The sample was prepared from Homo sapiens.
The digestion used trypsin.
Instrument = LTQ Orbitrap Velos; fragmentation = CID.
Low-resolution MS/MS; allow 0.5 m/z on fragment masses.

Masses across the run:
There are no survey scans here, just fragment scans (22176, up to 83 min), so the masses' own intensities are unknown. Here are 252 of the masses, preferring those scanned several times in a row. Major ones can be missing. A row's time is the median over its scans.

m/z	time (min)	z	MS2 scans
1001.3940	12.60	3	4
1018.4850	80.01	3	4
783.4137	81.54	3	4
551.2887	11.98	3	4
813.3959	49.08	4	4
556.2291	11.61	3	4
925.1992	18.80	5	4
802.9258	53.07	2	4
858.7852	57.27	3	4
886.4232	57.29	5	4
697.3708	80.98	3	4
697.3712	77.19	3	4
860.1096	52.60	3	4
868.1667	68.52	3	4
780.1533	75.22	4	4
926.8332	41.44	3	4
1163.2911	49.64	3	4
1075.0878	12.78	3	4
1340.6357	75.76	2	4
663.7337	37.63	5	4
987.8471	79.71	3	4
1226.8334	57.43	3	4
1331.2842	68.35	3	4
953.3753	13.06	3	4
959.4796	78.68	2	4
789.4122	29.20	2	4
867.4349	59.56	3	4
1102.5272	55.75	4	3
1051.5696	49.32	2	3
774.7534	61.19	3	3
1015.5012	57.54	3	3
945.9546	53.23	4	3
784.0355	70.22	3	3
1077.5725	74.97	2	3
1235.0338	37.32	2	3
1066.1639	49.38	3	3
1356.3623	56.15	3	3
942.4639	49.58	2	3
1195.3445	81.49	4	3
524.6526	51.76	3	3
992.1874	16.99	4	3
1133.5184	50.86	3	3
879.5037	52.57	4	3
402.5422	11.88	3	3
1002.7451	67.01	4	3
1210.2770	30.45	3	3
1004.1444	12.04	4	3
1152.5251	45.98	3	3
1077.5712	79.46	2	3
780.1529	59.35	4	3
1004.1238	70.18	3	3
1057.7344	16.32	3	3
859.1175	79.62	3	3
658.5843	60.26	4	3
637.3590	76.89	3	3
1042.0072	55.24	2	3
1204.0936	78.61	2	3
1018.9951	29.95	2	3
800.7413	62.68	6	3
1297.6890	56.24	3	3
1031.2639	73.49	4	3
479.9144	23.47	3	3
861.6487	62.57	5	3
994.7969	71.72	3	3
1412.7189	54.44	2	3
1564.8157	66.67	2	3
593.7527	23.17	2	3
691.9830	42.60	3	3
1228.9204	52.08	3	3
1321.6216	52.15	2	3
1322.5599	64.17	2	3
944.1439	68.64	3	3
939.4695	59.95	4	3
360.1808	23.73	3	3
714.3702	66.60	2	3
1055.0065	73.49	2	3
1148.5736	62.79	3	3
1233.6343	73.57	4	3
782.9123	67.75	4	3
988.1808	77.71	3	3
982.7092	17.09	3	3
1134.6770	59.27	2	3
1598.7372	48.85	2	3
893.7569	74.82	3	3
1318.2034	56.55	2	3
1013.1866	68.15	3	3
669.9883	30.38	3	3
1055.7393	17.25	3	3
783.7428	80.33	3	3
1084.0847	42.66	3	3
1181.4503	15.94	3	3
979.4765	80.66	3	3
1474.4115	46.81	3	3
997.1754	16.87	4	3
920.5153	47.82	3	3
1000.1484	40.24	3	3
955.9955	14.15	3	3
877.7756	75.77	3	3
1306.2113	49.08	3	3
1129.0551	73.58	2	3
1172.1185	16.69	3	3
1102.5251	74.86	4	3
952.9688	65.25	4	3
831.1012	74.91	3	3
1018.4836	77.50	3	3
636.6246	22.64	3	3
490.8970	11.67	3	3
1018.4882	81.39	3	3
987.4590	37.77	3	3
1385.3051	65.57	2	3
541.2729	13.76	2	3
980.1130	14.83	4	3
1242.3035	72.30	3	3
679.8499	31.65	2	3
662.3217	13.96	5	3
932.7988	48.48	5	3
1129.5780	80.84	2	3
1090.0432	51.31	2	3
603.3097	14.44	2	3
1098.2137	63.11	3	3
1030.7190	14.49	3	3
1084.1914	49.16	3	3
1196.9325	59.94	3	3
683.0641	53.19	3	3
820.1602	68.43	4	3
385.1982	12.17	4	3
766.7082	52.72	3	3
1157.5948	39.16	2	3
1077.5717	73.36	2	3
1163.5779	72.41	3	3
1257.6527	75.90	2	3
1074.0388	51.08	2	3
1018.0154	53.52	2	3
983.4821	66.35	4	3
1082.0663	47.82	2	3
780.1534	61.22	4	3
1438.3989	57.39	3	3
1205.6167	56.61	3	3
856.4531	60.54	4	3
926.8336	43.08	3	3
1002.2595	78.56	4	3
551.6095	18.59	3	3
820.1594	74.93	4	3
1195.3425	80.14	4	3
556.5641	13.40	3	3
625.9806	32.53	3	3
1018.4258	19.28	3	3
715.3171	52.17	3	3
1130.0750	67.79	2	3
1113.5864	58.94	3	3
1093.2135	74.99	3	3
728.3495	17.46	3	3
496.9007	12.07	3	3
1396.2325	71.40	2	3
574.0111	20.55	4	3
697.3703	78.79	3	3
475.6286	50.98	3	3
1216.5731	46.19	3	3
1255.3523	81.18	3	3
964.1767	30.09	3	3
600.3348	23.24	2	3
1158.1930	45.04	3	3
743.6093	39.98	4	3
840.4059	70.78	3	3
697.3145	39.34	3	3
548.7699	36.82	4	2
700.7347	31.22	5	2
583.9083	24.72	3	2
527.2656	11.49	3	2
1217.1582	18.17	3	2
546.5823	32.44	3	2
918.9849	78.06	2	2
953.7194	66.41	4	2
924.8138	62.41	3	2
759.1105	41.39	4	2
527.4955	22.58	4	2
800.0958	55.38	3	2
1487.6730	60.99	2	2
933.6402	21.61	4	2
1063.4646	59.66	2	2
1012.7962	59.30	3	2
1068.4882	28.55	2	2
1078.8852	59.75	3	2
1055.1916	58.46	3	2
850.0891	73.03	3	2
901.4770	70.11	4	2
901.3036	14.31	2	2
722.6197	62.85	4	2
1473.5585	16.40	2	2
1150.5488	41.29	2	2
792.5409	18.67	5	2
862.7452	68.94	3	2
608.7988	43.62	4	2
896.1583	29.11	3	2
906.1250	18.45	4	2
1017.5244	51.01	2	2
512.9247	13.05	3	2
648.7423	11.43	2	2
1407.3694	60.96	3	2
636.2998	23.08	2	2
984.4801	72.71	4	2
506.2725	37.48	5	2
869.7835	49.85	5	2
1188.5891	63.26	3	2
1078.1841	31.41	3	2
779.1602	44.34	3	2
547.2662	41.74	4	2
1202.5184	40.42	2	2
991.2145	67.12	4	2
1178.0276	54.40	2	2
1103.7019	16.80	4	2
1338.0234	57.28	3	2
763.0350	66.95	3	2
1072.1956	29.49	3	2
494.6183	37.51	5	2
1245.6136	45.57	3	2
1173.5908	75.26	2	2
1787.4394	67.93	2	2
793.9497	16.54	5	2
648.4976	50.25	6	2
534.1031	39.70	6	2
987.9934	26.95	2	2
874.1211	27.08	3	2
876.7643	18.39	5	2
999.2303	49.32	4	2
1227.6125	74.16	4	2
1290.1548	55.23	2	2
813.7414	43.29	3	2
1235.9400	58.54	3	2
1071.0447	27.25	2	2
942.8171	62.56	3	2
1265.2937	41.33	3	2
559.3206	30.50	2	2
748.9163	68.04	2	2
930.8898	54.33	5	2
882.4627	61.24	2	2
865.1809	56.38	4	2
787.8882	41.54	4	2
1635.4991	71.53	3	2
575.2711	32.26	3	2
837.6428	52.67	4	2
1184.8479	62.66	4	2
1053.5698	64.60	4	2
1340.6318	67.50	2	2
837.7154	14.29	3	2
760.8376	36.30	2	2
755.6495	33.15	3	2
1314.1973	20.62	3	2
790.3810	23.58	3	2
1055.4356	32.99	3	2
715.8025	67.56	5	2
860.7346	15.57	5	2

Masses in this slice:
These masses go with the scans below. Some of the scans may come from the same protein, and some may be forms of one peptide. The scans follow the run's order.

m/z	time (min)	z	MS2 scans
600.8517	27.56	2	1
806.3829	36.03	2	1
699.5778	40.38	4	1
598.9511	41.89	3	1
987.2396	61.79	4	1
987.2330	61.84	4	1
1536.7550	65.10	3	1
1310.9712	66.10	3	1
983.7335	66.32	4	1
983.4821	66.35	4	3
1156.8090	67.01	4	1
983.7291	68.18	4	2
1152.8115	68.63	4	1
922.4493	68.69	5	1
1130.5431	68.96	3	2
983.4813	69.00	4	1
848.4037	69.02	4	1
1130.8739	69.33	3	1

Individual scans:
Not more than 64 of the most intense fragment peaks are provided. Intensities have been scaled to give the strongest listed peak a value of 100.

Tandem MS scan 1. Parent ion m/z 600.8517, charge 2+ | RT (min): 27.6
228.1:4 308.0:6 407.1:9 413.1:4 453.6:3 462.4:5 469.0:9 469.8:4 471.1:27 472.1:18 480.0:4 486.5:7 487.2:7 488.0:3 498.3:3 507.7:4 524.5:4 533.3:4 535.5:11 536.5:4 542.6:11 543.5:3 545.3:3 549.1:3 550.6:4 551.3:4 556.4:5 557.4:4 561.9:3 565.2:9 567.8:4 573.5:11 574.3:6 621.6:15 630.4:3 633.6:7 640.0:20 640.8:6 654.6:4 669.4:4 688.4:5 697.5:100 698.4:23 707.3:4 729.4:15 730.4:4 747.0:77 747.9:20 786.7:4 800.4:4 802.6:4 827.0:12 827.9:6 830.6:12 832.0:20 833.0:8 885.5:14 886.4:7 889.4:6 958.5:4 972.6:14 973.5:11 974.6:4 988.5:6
Ion assignments: y6 or b6 at 729.4; b7 at 800.4; y7 at 830.6; a8 at 885.5; y8 at 958.5
Best match: LEQTKEALLR
Confidence: 0.90
Protein: Inter-alpha-trypsin inhibitor heavy chain H3 (ITIH3, Q06033)

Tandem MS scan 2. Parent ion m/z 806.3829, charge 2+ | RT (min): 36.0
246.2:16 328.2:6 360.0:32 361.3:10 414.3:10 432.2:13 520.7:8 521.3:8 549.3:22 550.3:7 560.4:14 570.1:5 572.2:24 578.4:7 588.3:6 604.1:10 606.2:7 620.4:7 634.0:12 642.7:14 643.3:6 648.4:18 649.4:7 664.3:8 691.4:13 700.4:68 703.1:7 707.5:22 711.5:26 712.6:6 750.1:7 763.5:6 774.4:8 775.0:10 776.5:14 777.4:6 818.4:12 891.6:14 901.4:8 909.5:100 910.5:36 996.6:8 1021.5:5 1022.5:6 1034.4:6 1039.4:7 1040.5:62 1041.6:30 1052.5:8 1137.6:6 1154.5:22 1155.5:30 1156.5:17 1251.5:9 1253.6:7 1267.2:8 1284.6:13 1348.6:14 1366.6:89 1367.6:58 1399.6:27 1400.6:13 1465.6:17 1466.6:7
Ion assignments: y2 at 246.2; b3 at 328.2; y4-H2O at 414.3; y4 at 432.2; y9^2 at 520.7; y5 at 560.4; b5 at 572.2; y10^2 at 578.4; y11-H2O^2 at 634.0; y11^2 at 642.7; y12-H2O^2 at 691.4; y12^2 at 700.4; y6 at 707.5; y13^2 at 750.1; y7-H2O at 776.5; b7 at 818.4; y8 at 909.5; y8 M+1 at 910.5; y9-H2O at 1022.5; b9-H2O at 1034.4; y9 at 1040.5; y9 M+1 at 1041.6; b9 at 1052.5; y10-H2O at 1137.6; y10 at 1155.5; y10 M+1 at 1156.5; b11 at 1251.5; y11 at 1284.6; b12-H2O at 1348.6; b12 at 1366.6; b12 M+1 at 1367.6; y12 at 1399.6; y12 M+1 at 1400.6; b13 at 1465.6; b13 M+1 at 1466.6
Best match: LVDEDMN(deam)SFKADVK
Confidence: 0.99
Protein: Inter-alpha-trypsin inhibitor heavy chain H3 (ITIH3, Q06033)

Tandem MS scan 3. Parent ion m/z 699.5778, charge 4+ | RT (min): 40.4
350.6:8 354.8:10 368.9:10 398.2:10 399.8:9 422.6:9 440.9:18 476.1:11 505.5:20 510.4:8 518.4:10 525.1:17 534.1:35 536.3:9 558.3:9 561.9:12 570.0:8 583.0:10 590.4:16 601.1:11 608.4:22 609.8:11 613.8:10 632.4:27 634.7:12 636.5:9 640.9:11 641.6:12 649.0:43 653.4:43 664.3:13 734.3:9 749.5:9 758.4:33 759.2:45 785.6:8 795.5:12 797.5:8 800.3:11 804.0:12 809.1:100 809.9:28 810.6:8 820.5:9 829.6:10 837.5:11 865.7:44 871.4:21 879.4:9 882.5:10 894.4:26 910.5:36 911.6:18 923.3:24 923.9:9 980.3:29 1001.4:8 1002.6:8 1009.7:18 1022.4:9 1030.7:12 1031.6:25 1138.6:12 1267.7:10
Ion assignments: b8^2 at 368.9; y8^2 at 505.5; y4-H2O at 518.4; b11^2 at 534.1; y4 at 536.3; y9^2 at 570.0; b6-H2O or b12^2 at 590.4; b6 at 608.4; b13^2 at 640.9; y5 at 664.3; y12^2 at 758.4; y6 at 795.5; y13^2 at 809.1; b9-NH3 or b16-H2O^2 at 820.5; b16^2 at 829.6; b9 at 837.5; y14^2 at 865.7; y7 at 910.5; y7 M+1 at 911.6; y15^2 at 923.3; y16^2 at 980.3; b19^2 at 1001.4; y8 at 1009.7; y17^2 at 1030.7; y9 at 1138.6; y10 at 1267.7
Best match: ADVKGHGATNDLTFTEEVDMKEMEK
Confidence: 0.99
Protein: Inter-alpha-trypsin inhibitor heavy chain H3 (ITIH3, Q06033)

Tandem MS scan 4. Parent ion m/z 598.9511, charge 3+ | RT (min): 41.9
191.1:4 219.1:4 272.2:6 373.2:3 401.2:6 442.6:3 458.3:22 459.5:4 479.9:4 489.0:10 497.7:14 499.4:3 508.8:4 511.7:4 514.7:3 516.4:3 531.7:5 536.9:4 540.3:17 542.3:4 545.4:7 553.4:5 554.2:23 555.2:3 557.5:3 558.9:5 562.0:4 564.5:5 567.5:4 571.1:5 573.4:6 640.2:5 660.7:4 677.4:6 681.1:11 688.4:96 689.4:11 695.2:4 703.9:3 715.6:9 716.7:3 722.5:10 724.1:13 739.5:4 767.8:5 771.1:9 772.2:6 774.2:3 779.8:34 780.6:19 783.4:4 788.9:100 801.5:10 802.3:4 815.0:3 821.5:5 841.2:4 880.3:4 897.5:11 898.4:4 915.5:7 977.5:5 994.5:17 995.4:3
Ion assignments: a2 at 191.1; b2 at 219.1; y4 or y8^2 at 458.3; b9-H2O^2 at 489.0; b9^2 at 497.7; y9^2 at 508.8; b10^2 at 554.2; y5 at 573.4; y6 at 688.4; y6 M+1 at 689.4; y13-H2O^2 at 715.6; y14-H2O^2 or b7 at 779.8; y14^2 at 788.9; y7 at 801.5; b8 at 880.3; y8-H2O at 897.5; y8-H2O M+1 at 898.4; y8 at 915.5; b9 at 994.5; b9 M+1 at 995.4
Best match: SMEDKGMTNIN(deam)DGLLR
Confidence: 0.98
Protein: Inter-alpha-trypsin inhibitor heavy chain H3 (ITIH3, Q06033)

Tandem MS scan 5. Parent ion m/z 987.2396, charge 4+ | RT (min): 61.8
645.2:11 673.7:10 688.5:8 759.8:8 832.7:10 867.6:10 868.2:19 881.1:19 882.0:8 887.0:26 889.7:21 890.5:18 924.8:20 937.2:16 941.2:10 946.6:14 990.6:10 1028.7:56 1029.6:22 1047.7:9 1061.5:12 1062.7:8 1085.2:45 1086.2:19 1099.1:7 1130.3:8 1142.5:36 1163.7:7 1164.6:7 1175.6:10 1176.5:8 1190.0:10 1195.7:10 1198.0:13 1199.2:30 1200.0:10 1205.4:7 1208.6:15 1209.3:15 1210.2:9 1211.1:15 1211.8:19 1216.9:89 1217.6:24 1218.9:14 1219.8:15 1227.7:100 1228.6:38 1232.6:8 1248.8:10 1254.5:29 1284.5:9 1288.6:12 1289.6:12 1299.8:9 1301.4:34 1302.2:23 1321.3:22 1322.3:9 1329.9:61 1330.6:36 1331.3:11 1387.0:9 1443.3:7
Ion assignments: b12^2 at 645.2; b7 at 688.5; y13^2 at 759.8; y23^3 at 887.0; b17^2 at 889.7; y24^3 at 924.8; b18-H2O^2 at 937.2; y17^2 at 1028.7; b10 at 1061.5; b10 M+1 at 1062.7; y18^2 at 1085.2; b11 at 1175.6; b11 M+1 at 1176.5; y20^2 at 1199.2; y32^3 at 1216.9; y21^2 at 1227.7; y33^3 at 1254.5; b12 at 1288.6; b12 M+1 at 1289.6; y22^2 at 1301.4; y23^2 at 1329.9; y25^2 at 1443.3
Best match: NAIGGKFPLYNLGFGNNLNYNFLENM(ox)ALENHGFAR
Confidence: 0.90
Protein: Inter-alpha-trypsin inhibitor heavy chain H3 (ITIH3, Q06033)

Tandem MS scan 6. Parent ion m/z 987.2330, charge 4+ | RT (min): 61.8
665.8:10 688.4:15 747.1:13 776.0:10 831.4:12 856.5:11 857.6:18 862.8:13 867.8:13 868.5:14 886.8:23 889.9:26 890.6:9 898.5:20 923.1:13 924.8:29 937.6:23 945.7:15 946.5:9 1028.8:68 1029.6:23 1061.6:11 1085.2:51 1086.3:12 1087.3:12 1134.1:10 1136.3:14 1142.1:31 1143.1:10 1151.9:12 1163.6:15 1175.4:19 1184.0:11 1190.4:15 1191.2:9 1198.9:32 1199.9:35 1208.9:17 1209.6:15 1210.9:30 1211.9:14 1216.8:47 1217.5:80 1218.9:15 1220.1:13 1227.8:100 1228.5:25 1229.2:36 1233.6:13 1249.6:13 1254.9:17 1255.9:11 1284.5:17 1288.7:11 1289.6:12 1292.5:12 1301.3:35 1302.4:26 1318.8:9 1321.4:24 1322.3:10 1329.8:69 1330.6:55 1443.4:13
Same precursor as scan 5 and at about the same time. The peaks in common include scan 5's y17^2, y18^2, y20^2, y21^2, y22^2, y23^2, y25^2 and y32^3.
Ion assignments: b7 at 688.4; b14^2 at 747.1; b17^2 or y15^2 at 889.9; b9 at 898.5; y17^2 at 1028.8; b10 at 1061.6; y18^2 at 1085.2; y19^2 at 1142.1; y20^2 at 1198.9; y32^3 at 1216.8; y21^2 at 1227.8; b12 at 1288.7; y22^2 at 1301.3; y23^2 at 1329.8; y25^2 at 1443.4
Best match: NAIGGKFPLYNLGFGNNLNYNFLENM(ox)ALENHGFAR
Confidence: 0.90
Protein: Inter-alpha-trypsin inhibitor heavy chain H3 (ITIH3, Q06033)

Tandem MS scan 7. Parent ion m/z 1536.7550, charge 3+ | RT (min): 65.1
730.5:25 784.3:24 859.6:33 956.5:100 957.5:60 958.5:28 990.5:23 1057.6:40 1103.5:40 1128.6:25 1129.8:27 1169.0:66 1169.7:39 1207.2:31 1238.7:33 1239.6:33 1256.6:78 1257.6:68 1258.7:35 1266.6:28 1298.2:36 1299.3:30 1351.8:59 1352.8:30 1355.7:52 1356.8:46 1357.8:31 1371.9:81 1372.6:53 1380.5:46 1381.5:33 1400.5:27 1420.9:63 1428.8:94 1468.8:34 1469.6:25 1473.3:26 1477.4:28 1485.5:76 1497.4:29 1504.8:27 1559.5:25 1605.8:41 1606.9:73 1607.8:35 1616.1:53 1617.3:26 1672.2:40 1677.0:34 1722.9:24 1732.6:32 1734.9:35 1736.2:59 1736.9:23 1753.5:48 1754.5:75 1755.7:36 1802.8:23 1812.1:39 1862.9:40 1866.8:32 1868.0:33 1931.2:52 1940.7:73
Ion assignments: y6 at 730.5; y7 at 859.6; y8 at 956.5; y8 M+1 at 957.5; y26^3 at 990.5; y9 at 1057.6; b9 at 1103.5; y10 at 1128.6; y11 at 1256.6; y11 M+1 at 1257.6; b10 at 1266.6; y23^2 at 1298.2; y12 at 1355.7; y12 M+1 at 1356.8; y24^2 at 1371.9; y13 at 1468.8; y13 M+1 at 1469.6; y14 at 1605.8; y29^2 at 1672.2; b28^2 at 1677.0; y15 at 1734.9; y30^2 at 1753.5; y16 at 1862.9; b15 at 1866.8; b15 M+1 at 1868.0
Best match: ILEDMQEEDYLNFILFSGDVSTWKEHLVQATPENLQEAR
Confidence: 0.90
Protein: Inter-alpha-trypsin inhibitor heavy chain H3 (ITIH3, Q06033)

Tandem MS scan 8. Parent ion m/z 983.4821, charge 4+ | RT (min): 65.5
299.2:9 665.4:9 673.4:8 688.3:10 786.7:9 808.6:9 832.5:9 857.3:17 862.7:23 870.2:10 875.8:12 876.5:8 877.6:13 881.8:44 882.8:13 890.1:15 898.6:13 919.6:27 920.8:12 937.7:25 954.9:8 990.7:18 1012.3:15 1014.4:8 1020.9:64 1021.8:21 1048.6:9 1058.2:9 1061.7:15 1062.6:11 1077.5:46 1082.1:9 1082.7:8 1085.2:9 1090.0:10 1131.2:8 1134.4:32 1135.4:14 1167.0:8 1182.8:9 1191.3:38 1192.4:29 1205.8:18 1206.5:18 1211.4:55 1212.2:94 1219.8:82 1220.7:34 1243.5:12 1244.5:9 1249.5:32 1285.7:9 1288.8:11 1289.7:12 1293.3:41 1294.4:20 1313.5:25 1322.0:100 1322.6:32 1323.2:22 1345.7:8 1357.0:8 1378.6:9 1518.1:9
Ion assignments: b3 at 299.2; b13^2 at 673.4; b7 at 688.3; b16^2 at 832.5; y23^3 or y15^2 at 881.8; b9 at 898.6; y24^3 at 919.6; y9 at 1014.4; y17^2 at 1020.9; b10 at 1061.7; b10 M+1 at 1062.6; y18^2 at 1077.5; y28^3 at 1082.1; b20^2 at 1085.2; y29^3 at 1131.2; y19^2 at 1134.4; y20^2 at 1191.3; y21^2 at 1219.8; y33^3 at 1249.5; b12 at 1288.8; y22^2 at 1293.3; y23^2 at 1322.0; b13 at 1345.7; y24^2 at 1378.6
Best match: NAIGGKFPLYNLGFGNNLN(deam)YNFLENMALENHGFAR
Confidence: 0.50
Lower-ranked matches: NAIGGKFPLYNLGFGNNLNYNFLEN(deam)MALENHGFAR [0.15]; NAIGGKFPLYNLGFGNN(deam)LNYNFLENMALENHGFAR [0.15]; NAIGGKFPLYNLGFGNNLNYN(deam)FLENMALENHGFAR [0.10]
The fragments leave the site open.
Protein: Inter-alpha-trypsin inhibitor heavy chain H3 (ITIH3, Q06033)

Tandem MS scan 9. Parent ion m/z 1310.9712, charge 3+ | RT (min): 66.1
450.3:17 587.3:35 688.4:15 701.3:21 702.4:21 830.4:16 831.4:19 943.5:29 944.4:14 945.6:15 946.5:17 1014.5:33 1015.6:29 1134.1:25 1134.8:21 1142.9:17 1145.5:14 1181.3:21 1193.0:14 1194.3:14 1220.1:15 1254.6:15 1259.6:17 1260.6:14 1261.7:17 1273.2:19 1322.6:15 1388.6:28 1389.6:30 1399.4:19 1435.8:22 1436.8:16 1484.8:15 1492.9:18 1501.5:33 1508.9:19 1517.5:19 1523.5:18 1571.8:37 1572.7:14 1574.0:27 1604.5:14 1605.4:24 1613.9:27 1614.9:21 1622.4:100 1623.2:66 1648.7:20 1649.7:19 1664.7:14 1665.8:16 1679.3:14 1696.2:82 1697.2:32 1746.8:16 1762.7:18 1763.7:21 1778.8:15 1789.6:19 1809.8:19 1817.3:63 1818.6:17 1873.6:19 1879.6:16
Compared with scan 6, this peptide measures about 15.01 Da lighter. Recurring here: that scan's b7. Shifted by that mass, divided by the ion's charge: scan 6's y21^2 to 1220.1, y23^2 to 1322.6, y25^2 to 1435.8.
Ion assignments: y4 at 450.3; y5 at 587.3; b7 at 688.4; y6 at 701.3; y7 at 830.4; y8 at 943.5; y8 M+1 at 944.4; b18^2 at 946.5; y9 at 1014.5; y19^2 at 1134.1; y10 at 1145.5; y21^2 at 1220.1; y11 at 1259.6; y11 M+1 at 1260.6; y34^3 at 1273.2; y23^2 at 1322.6; y12 at 1388.6; y12 M+1 at 1389.6; y25^2 at 1435.8; y13-NH3 at 1484.8; b14 at 1492.9; y13 at 1501.5; y26^2 at 1517.5; y27^2 at 1574.0; y28^2 at 1622.4; y14 at 1648.7; y14 M+1 at 1649.7; b16 at 1664.7; b16 M+1 at 1665.8; y29^2 at 1696.2; y15 at 1762.7; y15 M+1 at 1763.7; b17 at 1778.8; y32^2 at 1817.3; y33^2 at 1873.6
Best match: NAIGGKFPLYNLGFGN(deam)NLNYNFLENMALENHGFAR
Confidence: 0.60
Lower-ranked matches: NAIGGKFPLYNLGFGNN(deam)LNYNFLENMALENHGFAR [0.15]; NAIGGKFPLYNLGFGNNLNYN(deam)FLENMALENHGFAR [0.10]
The fragments leave the site open.
Protein: Inter-alpha-trypsin inhibitor heavy chain H3 (ITIH3, Q06033)

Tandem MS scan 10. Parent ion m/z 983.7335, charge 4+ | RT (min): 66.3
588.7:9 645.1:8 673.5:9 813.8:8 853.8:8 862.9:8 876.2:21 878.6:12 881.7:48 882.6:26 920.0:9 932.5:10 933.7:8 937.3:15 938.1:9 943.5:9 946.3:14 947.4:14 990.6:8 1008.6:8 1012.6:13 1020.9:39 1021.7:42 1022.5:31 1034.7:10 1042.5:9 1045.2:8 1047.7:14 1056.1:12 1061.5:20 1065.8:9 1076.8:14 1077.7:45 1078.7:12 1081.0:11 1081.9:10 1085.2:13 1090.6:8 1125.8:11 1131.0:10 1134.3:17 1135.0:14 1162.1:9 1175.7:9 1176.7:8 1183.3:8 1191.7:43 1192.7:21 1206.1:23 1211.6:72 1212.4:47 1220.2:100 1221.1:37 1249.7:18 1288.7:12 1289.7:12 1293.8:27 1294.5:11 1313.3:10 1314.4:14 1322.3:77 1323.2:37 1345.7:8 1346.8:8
Ion assignments: b12^2 at 645.1; b13^2 at 673.5; y22^3 at 862.9; y8 at 943.5; y17^2 at 1020.9; b10 at 1061.5; b20^2 at 1085.2; y19^2 at 1134.3; b11 at 1175.7; b11 M+1 at 1176.7; y20^2 at 1191.7; y21^2 at 1220.2; b12 at 1288.7; b12 M+1 at 1289.7; y22^2 at 1293.8; y23^2 at 1322.3; b13 at 1345.7; b13 M+1 at 1346.8
Best match: NAIGGKFPLYNLGFGN(deam)NLNYNFLENMALENHGFAR at M+1
Confidence: 0.50
Protein: Inter-alpha-trypsin inhibitor heavy chain H3 (ITIH3, Q06033), if the peptide is right

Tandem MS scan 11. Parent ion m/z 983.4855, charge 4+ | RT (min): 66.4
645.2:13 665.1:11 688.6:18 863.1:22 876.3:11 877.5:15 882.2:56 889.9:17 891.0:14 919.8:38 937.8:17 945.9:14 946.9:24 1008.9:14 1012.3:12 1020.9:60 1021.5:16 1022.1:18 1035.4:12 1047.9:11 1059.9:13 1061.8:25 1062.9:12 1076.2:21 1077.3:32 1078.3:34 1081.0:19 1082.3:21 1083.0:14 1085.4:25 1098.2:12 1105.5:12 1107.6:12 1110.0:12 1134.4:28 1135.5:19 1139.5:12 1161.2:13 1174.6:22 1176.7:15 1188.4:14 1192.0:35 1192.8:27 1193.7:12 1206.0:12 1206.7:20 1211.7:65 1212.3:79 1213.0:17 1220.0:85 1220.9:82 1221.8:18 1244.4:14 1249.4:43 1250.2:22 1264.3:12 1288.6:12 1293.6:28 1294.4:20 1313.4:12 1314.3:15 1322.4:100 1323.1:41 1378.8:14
Ion assignments: y15^2 or y23^3 at 882.2; y24^3 at 919.8; b18^2 at 945.9; y17^2 at 1020.9; y18^2 at 1077.3; b20^2 at 1085.4; y20^2 at 1192.0; y21^2 at 1220.0; y33^3 at 1249.4; b12 at 1288.6; y22^2 at 1293.6; y23^2 at 1322.4; y24^2 at 1378.8
Best match: NAIGGKFPLYNLGFGNNLN(deam)YNFLENMALENHGFAR
Confidence: 0.20
Lower-ranked matches: NAIGGKFPLYNLGFGNNLNYN(deam)FLENMALENHGFAR [0.15]; NAIGGKFPLYNLGFGNNLNYNFLENMALEN(deam)HGFAR [0.15]; NAIGGKFPLYNLGFGNNLNYNFLEN(deam)MALENHGFAR [0.15]
The fragments leave the site open.
Protein: Inter-alpha-trypsin inhibitor heavy chain H3 (ITIH3, Q06033), if the peptide is right

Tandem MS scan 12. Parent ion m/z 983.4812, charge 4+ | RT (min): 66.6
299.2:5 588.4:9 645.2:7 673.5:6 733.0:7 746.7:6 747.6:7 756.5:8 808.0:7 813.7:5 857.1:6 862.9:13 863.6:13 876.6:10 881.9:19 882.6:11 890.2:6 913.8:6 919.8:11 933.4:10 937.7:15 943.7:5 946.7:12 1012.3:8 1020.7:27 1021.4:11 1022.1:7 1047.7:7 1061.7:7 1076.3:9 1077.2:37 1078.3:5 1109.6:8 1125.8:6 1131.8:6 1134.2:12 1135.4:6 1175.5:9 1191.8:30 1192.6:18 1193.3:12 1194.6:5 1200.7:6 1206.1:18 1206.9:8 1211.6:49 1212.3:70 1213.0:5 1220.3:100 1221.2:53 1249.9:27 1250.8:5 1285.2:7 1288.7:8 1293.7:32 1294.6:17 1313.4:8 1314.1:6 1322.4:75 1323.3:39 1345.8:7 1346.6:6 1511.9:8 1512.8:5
Ion assignments: b3 at 299.2; b11^2 at 588.4; b13^2 at 673.5; y19^3 at 756.5; y22^3 at 862.9; y15^2 or y23^3 at 881.9; b17^2 at 890.2; y24^3 at 919.8; b18-H2O^2 at 937.7; b18^2 at 946.7; y17^2 at 1020.7; b10 at 1061.7; y18^2 at 1077.2; y19^2 at 1134.2; b11 at 1175.5; y20^2 at 1191.8; y31^3 at 1192.6; y21^2 at 1220.3; b12 at 1288.7; y22^2 at 1293.7; y23^2 at 1322.4; b13 at 1345.8; b13 M+1 at 1346.6
Best match: NAIGGKFPLYNLGFGN(deam)NLNYNFLENMALENHGFAR
Confidence: 0.45
Lower-ranked matches: NAIGGKFPLYNLGFGNN(deam)LNYNFLENMALENHGFAR [0.35]; NAIGGKFPLYNLGFGNNLN(deam)YNFLENMALENHGFAR [0.05]
The fragments leave the site open.
Protein: Inter-alpha-trypsin inhibitor heavy chain H3 (ITIH3, Q06033)

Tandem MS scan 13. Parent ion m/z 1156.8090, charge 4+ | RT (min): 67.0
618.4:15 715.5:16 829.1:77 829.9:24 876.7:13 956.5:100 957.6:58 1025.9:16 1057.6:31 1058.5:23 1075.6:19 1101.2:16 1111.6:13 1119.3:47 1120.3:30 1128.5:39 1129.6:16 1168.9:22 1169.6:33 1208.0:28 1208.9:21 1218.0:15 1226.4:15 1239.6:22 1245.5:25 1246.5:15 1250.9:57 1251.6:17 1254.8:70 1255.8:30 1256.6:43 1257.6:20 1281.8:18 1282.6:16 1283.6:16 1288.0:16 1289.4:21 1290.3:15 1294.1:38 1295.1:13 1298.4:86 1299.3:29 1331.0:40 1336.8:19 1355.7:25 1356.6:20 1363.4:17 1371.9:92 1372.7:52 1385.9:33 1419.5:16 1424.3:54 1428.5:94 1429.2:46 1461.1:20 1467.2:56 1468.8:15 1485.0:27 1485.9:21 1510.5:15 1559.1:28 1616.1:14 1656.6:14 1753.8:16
Against scan 7, the neutral mass is about 15.96 Da heavier. Shared peaks include scan 7's y9, y10, y11, y12, y13, y23^2, y24^2 and y30^2.
Ion assignments: b5 at 618.4; y8 at 956.5; y8 M+1 at 957.6; y9 at 1057.6; y9 M+1 at 1058.5; y18^2 at 1075.6; y10-NH3 at 1111.6; y19^2 or b9 at 1119.3; y10 at 1128.5; y10 M+1 at 1129.6; y20^2 at 1168.9; y30^3 at 1169.6; y21^2 at 1226.4; y11-NH3 at 1239.6; y32^3 at 1250.9; y22^2 at 1254.8; y11 at 1256.6; y11 M+1 at 1257.6; y23^2 at 1298.4; y12 at 1355.7; y12 M+1 at 1356.6; y24^2 at 1371.9; y25^2 at 1428.5; y13 at 1468.8; y26^2 at 1485.0; b25^2 at 1510.5; b13 at 1656.6; y30^2 at 1753.8
Best match: ILEDM(ox)QEEDYLNFILFSGDVSTWKEHLVQATPENLQEAR
Confidence: 0.99
Protein: Inter-alpha-trypsin inhibitor heavy chain H3 (ITIH3, Q06033)

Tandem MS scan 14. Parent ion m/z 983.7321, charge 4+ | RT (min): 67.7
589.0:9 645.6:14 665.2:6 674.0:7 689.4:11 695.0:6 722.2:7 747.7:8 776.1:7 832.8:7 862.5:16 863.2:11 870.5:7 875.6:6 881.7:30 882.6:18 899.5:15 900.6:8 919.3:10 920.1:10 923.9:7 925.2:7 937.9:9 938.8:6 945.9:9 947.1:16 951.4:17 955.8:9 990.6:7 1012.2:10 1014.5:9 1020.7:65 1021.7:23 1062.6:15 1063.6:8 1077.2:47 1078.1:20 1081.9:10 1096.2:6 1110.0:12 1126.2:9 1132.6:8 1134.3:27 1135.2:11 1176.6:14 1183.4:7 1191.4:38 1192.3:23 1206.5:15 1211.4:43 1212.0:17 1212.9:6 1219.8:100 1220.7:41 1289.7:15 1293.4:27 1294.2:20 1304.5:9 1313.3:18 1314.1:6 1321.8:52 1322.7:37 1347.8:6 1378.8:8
Ion assignments: b11^2 at 589.0; b12^2 at 645.6; b13^2 at 674.0; b7 at 689.4; y12^2 at 695.0; b14^2 at 747.7; b15^2 at 776.1; b9 at 899.5; b9 M+1 at 900.6; y24^3 at 919.3; y9 at 1014.5; y17^2 at 1020.7; b10 at 1062.6; b10 M+1 at 1063.6; y18^2 at 1077.2; y28^3 at 1081.9; y19^2 at 1134.3; b11 at 1176.6; y20^2 at 1191.4; y32^3 at 1211.4; y21^2 at 1219.8; b12 at 1289.7; y22^2 at 1293.4; y23^2 at 1321.8
Best match: N(deam)AIGGKFPLYNLGFGNNLNYNFLENMALENHGFAR at M+1
Confidence: 0.45
Lower-ranked matches: N(deam)AIGGKFPLYNLGFGNN(deam)LNYNFLENMALENHGFAR [0.20]; N(deam)AIGGKFPLYNLGFGN(deam)NLNYNFLENMALENHGFAR [0.10]; N(deam)AIGGKFPLYNLGFGNNLN(deam)YNFLENMALENHGFAR [0.05]
Protein: Inter-alpha-trypsin inhibitor heavy chain H3 (ITIH3, Q06033), if the peptide is right

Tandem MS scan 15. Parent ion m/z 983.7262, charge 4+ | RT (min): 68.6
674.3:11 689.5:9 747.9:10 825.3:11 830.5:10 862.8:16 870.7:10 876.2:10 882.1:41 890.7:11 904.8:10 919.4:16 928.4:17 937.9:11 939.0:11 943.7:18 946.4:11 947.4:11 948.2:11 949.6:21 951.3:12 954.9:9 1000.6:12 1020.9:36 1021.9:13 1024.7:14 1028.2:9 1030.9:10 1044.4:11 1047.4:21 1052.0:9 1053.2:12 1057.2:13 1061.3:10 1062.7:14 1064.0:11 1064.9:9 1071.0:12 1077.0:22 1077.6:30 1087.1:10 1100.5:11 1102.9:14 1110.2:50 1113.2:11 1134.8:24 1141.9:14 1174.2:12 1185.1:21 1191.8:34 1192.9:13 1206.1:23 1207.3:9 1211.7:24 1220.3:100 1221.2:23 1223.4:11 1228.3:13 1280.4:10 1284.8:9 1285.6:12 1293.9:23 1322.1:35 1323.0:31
Ion assignments: b7 at 689.5; y7 at 830.5; y23^3 at 882.1; y8 at 943.7; b18^2 at 946.4; y17^2 at 1020.9; b10 at 1062.7; y18^2 at 1077.6; y19^2 at 1134.8; y20^2 at 1191.8; y21^2 at 1220.3; y22^2 at 1293.9; y23^2 at 1322.1
Best match: N(deam)AIGGKFPLYNLGFGNNLNYNFLEN(deam)MALENHGFAR
Confidence: 0.35
Lower-ranked matches: N(deam)AIGGKFPLYNLGFGNNLN(deam)YNFLENMALENHGFAR [0.15]; N(deam)AIGGKFPLYNLGFGNNLNYN(deam)FLENMALENHGFAR [0.10]; N(deam)AIGGKFPLYNLGFGNN(deam)LNYNFLENMALENHGFAR [0.05]
The fragments leave the site open.
Protein: Inter-alpha-trypsin inhibitor heavy chain H3 (ITIH3, Q06033), if the peptide is right

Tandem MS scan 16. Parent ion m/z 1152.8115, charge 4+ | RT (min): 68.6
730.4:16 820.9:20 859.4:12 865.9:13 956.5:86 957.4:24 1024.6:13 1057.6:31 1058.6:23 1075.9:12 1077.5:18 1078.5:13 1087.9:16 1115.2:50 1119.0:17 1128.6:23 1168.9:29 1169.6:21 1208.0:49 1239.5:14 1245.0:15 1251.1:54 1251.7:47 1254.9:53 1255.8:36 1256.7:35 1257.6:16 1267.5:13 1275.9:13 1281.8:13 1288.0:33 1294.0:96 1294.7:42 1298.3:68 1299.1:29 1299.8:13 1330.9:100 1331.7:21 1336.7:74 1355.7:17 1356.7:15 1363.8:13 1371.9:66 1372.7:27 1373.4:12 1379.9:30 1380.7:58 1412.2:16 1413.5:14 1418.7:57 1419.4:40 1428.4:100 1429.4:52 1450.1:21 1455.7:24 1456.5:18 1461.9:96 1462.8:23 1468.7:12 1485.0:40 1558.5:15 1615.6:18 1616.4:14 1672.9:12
Same neutral mass as scan 7, in a different charge state, but 4 min later. Recurring here: scan 7's y8, y9, y10, y12, y13, y23^2 and y24^2.
Ion assignments: y6 or b6 at 730.4; b7 or y7 at 859.4; y8 at 956.5; y8 M+1 at 957.4; y9 at 1057.6; y9 M+1 at 1058.6; y28^3 at 1077.5; y29^3 at 1115.2; y10 at 1128.6; y20^2 at 1168.9; y30^3 at 1169.6; y31^3 at 1208.0; y32^3 or b32^3 at 1251.1; y22^2 at 1254.9; y33^3 or b33^3 at 1294.0; y23^2 at 1298.3; y34^3 at 1336.7; y12 at 1355.7; y12 M+1 at 1356.7; y24^2 at 1371.9; b36^3 at 1412.2; y36^3 at 1418.7; y25^2 at 1428.4; y13 at 1468.7; y26^2 at 1485.0; y27^2 at 1558.5; y28^2 at 1615.6
Best match: ILEDMQEEDYLNFILFSGDVSTWKEHLVQATPENLQEAR
Confidence: 0.99
Protein: Inter-alpha-trypsin inhibitor heavy chain H3 (ITIH3, Q06033)

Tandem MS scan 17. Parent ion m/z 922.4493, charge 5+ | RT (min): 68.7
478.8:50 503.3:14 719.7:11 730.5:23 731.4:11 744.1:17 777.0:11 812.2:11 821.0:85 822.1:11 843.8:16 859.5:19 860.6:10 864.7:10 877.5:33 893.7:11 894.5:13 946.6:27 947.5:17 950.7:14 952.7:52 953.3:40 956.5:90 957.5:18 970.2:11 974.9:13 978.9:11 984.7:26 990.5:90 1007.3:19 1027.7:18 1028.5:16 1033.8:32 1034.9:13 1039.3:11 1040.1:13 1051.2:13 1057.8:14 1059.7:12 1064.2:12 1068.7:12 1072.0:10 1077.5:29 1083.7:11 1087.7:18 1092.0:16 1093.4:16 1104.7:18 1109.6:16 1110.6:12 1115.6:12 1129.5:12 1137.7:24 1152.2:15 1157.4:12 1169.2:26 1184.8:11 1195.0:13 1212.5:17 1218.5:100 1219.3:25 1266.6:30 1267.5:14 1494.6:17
The same neutral mass as scan 7, in a different charge state, but 4 min later. Recurring here: scan 7's b10, y6, y8 and y26^3.
Ion assignments: y8^2 at 478.8; y4 at 503.3; y6 at 730.5; y6 M+1 at 731.4; b13^2 at 821.0; y7 or b7 at 859.5; b14^2 at 877.5; y25^3 at 952.7; y8 at 956.5; y8 M+1 at 957.5; y26^3 at 990.5; b31^3 at 1218.5; b10 at 1266.6; b10 M+1 at 1267.5
Best match: ILEDMQEEDYLNFILFSGDVSTWKEHLVQATPENLQEAR
Confidence: 0.90
Protein: Inter-alpha-trypsin inhibitor heavy chain H3 (ITIH3, Q06033)

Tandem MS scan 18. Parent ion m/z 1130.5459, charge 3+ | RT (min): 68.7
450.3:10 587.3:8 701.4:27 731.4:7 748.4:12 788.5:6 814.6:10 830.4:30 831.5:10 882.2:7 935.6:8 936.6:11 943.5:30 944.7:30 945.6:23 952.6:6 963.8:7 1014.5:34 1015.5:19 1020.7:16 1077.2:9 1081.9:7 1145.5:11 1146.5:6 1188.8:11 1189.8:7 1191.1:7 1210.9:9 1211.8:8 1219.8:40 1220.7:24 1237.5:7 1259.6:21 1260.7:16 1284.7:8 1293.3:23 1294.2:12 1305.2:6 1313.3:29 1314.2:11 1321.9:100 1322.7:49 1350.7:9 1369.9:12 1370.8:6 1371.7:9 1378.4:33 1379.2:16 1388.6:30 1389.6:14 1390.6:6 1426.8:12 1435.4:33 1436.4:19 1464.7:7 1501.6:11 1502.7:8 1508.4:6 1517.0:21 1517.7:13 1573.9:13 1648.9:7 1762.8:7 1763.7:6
Ion assignments: y4 at 450.3; y5 at 587.3; y6 at 701.4; b6-NH3 at 731.4; b6 at 748.4; b14^2 at 814.6; y7 at 830.4; y7 M+1 at 831.5; y15^2 at 882.2; b8-NH3 at 935.6; y8 at 943.5; b16^2 at 944.7; b8 at 952.6; y16^2 at 963.8; y9 at 1014.5; y9 M+1 at 1015.5; y17^2 at 1020.7; y18^2 at 1077.2; y10 at 1145.5; y10 M+1 at 1146.5; b20^2 at 1188.8; y20^2 at 1191.1; y21^2 at 1219.8; b11 at 1237.5; y11 at 1259.6; y11 M+1 at 1260.7; y22^2 at 1293.3; y23^2 at 1321.9; b12 at 1350.7; y12-NH3 at 1371.7; y24^2 at 1378.4; y12 at 1388.6; y12 M+1 at 1389.6; y25^2 at 1435.4; b13 at 1464.7; y13 at 1501.6; y13 M+1 at 1502.7; y26^2 at 1517.0; y14 at 1648.9; y15 at 1762.8; y15 M+1 at 1763.7
Best match: FPLYNLGFGNNLNYNFLENMALENHGFAR
Confidence: 0.99
Protein: Inter-alpha-trypsin inhibitor heavy chain H3 (ITIH3, Q06033)

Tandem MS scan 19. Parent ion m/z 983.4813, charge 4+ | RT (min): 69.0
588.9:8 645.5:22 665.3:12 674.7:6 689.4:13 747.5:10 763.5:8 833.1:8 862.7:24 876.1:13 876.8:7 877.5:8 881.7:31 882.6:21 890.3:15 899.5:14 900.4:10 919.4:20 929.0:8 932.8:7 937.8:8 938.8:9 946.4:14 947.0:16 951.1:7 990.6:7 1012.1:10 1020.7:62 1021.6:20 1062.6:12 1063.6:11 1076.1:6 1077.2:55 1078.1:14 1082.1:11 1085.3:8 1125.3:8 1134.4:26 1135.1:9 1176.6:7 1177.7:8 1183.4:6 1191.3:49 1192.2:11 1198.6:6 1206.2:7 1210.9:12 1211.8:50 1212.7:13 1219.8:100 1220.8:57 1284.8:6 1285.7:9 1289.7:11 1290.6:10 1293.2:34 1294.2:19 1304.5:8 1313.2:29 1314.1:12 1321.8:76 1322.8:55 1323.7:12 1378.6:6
Against scan 6, the neutral mass is about 15.01 Da lighter. The peaks in common include that scan's b14^2. Moved by the same mass, divided by the ion's charge: scan 6's y19^2 to 1134.4, y20^2 to 1191.3, y23^2 to 1321.8.
Ion assignments: b11^2 at 588.9; b12^2 at 645.5; b7 at 689.4; b14^2 at 747.5; b16^2 at 833.1; y22^3 at 862.7; b17^2 at 890.3; b9 at 899.5; b9 M+1 at 900.4; y24^3 at 919.4; b18^2 at 946.4; y17^2 at 1020.7; b10 at 1062.6; y18^2 at 1077.2; b20^2 at 1085.3; y19^2 at 1134.4; b11 at 1176.6; y20^2 at 1191.3; y21^2 at 1219.8; b12 at 1289.7; b12 M+1 at 1290.6; y22^2 at 1293.2; y23^2 at 1321.8; y24^2 at 1378.6
Best match: N(deam)AIGGKFPLYNLGFGNNLNYNFLENMALENHGFAR
Confidence: 0.80
Protein: Inter-alpha-trypsin inhibitor heavy chain H3 (ITIH3, Q06033), if the peptide is right

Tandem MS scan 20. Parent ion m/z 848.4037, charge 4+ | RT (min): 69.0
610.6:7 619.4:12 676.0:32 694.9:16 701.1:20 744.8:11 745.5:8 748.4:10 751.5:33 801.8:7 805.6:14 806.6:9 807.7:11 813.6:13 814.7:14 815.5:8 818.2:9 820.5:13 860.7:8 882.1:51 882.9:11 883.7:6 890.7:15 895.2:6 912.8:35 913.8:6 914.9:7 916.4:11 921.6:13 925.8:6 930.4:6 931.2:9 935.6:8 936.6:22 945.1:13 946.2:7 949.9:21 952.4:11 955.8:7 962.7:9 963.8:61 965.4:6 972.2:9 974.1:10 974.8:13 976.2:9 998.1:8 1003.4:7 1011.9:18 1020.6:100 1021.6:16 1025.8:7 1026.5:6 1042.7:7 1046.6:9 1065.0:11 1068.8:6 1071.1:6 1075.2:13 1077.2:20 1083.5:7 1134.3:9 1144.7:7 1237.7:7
Ion assignments: b12^2 at 676.0; y12^2 at 694.9; b6 at 748.4; y13^2 at 751.5; y15^2 at 882.1; b16-H2O^2 at 936.6; b8 at 952.4; y16^2 at 963.8; y26^3 or y17-H2O^2 at 1011.9; y17^2 at 1020.6; b11 at 1237.7
Best match: FPLYNLGFGNNLN(deam)YNFLENMALENHGFAR
Confidence: 0.30
Lower-ranked matches: FPLYNLGFGNNLNYN(deam)FLENMALENHGFAR [0.25]; FPLYNLGFGNNLNYNFLENMALENHGFAR at M+1 [0.10]; FPLYNLGFGNNLNYNFLEN(deam)MALENHGFAR [0.10]
Protein: Inter-alpha-trypsin inhibitor heavy chain H3 (ITIH3, Q06033), if the peptide is right

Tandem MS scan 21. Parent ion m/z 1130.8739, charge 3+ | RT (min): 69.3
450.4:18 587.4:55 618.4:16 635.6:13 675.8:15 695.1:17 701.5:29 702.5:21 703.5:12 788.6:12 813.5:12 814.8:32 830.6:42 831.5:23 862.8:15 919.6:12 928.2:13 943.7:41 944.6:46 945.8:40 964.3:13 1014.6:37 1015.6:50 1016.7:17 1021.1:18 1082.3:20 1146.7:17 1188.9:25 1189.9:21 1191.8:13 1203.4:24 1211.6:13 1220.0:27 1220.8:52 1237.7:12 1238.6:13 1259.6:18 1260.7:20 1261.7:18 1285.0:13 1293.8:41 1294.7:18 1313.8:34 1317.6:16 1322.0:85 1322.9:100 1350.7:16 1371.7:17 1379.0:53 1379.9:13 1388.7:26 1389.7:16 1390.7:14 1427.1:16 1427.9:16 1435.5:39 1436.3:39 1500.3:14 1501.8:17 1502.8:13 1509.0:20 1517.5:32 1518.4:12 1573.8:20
Ion assignments: y4 at 450.4; y5 at 587.4; b5-NH3 at 618.4; b5 at 635.6; y12^2 at 695.1; y6 at 701.5; y7-NH3 at 813.5; b14^2 at 814.8; y7 at 830.6; y7 M+1 at 831.5; y24^3 at 919.6; y8 at 943.7; y16^2 at 964.3; y9 at 1014.6; y17^2 at 1021.1; y28^3 at 1082.3; y20^2 at 1191.8; y21^2 at 1220.0; b11 at 1237.7; y11 at 1259.6; y22^2 at 1293.8; y23^2 at 1322.0; b12 at 1350.7; y12-NH3 at 1371.7; y24^2 at 1379.0; y12 at 1388.7; y12 M+1 at 1389.7; y25^2 at 1435.5; y13 at 1501.8; y13 M+1 at 1502.8; y26^2 at 1517.5
Best match: FPLYNLGFGNNLNYN(deam)FLENMALENHGFAR
Confidence: 0.40
Lower-ranked matches: FPLYNLGFGNNLN(deam)YNFLENMALENHGFAR [0.20]; FPLYNLGFGNNLNYNFLENMALEN(deam)HGFAR [0.15]; FPLYNLGFGNNLNYNFLEN(deam)MALENHGFAR [0.15]
The fragments leave the site open.
Protein: Inter-alpha-trypsin inhibitor heavy chain H3 (ITIH3, Q06033)

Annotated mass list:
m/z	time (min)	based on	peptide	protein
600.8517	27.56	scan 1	LEQTKEALLR	ITIH3
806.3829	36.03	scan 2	LVDEDMN(deam)SFKADVK	ITIH3
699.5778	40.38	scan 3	ADVKGHGATNDLTFTEEVDMKEMEK	ITIH3
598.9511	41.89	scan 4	SMEDKGMTNIN(deam)DGLLR	ITIH3
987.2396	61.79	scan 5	NAIGGKFPLYNLGFGNNLNYNFLENM(ox)ALENHGFAR	ITIH3
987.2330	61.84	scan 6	NAIGGKFPLYNLGFGNNLNYNFLENM(ox)ALENHGFAR	ITIH3
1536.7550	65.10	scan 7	ILEDMQEEDYLNFILFSGDVSTWKEHLVQATPENLQEAR	ITIH3
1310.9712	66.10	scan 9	NAIGGKFPLYNLGFGN(deam)NLNYNFLENMALENHGFAR (site uncertain)	ITIH3
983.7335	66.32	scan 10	NAIGGKFPLYNLGFGN(deam)NLNYNFLENMALENHGFAR at M+1 (uncertain)	ITIH3, if the peptide is right
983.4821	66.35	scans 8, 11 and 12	NAIGGKFPLYNLGFGNNLN(deam)YNFLENMALENHGFAR (site uncertain)	ITIH3
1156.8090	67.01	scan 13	ILEDM(ox)QEEDYLNFILFSGDVSTWKEHLVQATPENLQEAR	ITIH3
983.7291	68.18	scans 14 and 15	N(deam)AIGGKFPLYNLGFGNNLNYNFLENMALENHGFAR at M+1 (only a guess)	ITIH3, if the peptide is right
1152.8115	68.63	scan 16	ILEDMQEEDYLNFILFSGDVSTWKEHLVQATPENLQEAR	ITIH3
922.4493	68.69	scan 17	ILEDMQEEDYLNFILFSGDVSTWKEHLVQATPENLQEAR	ITIH3
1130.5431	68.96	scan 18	FPLYNLGFGNNLNYNFLENMALENHGFAR	ITIH3
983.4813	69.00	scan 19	N(deam)AIGGKFPLYNLGFGNNLNYNFLENMALENHGFAR (uncertain)	ITIH3, if the peptide is right
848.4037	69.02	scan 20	FPLYNLGFGNNLN(deam)YNFLENMALENHGFAR (only a guess)	ITIH3, if the peptide is right
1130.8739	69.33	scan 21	FPLYNLGFGNNLNYN(deam)FLENMALENHGFAR (site uncertain)	ITIH3

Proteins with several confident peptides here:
- Scans 1, 2, 3, 4, 5, 6, 7, 8, 9, 12, 13, 16, 17, 18 and 21: 7 peptides of Inter-alpha-trypsin inhibitor heavy chain H3 (ITIH3, Q06033). These scans cover residues 300-348, 353-368, 414-448 and 507-541 of its 890 residues. Scans 10, 11, 14, 15, 19 and 20 may belong here too.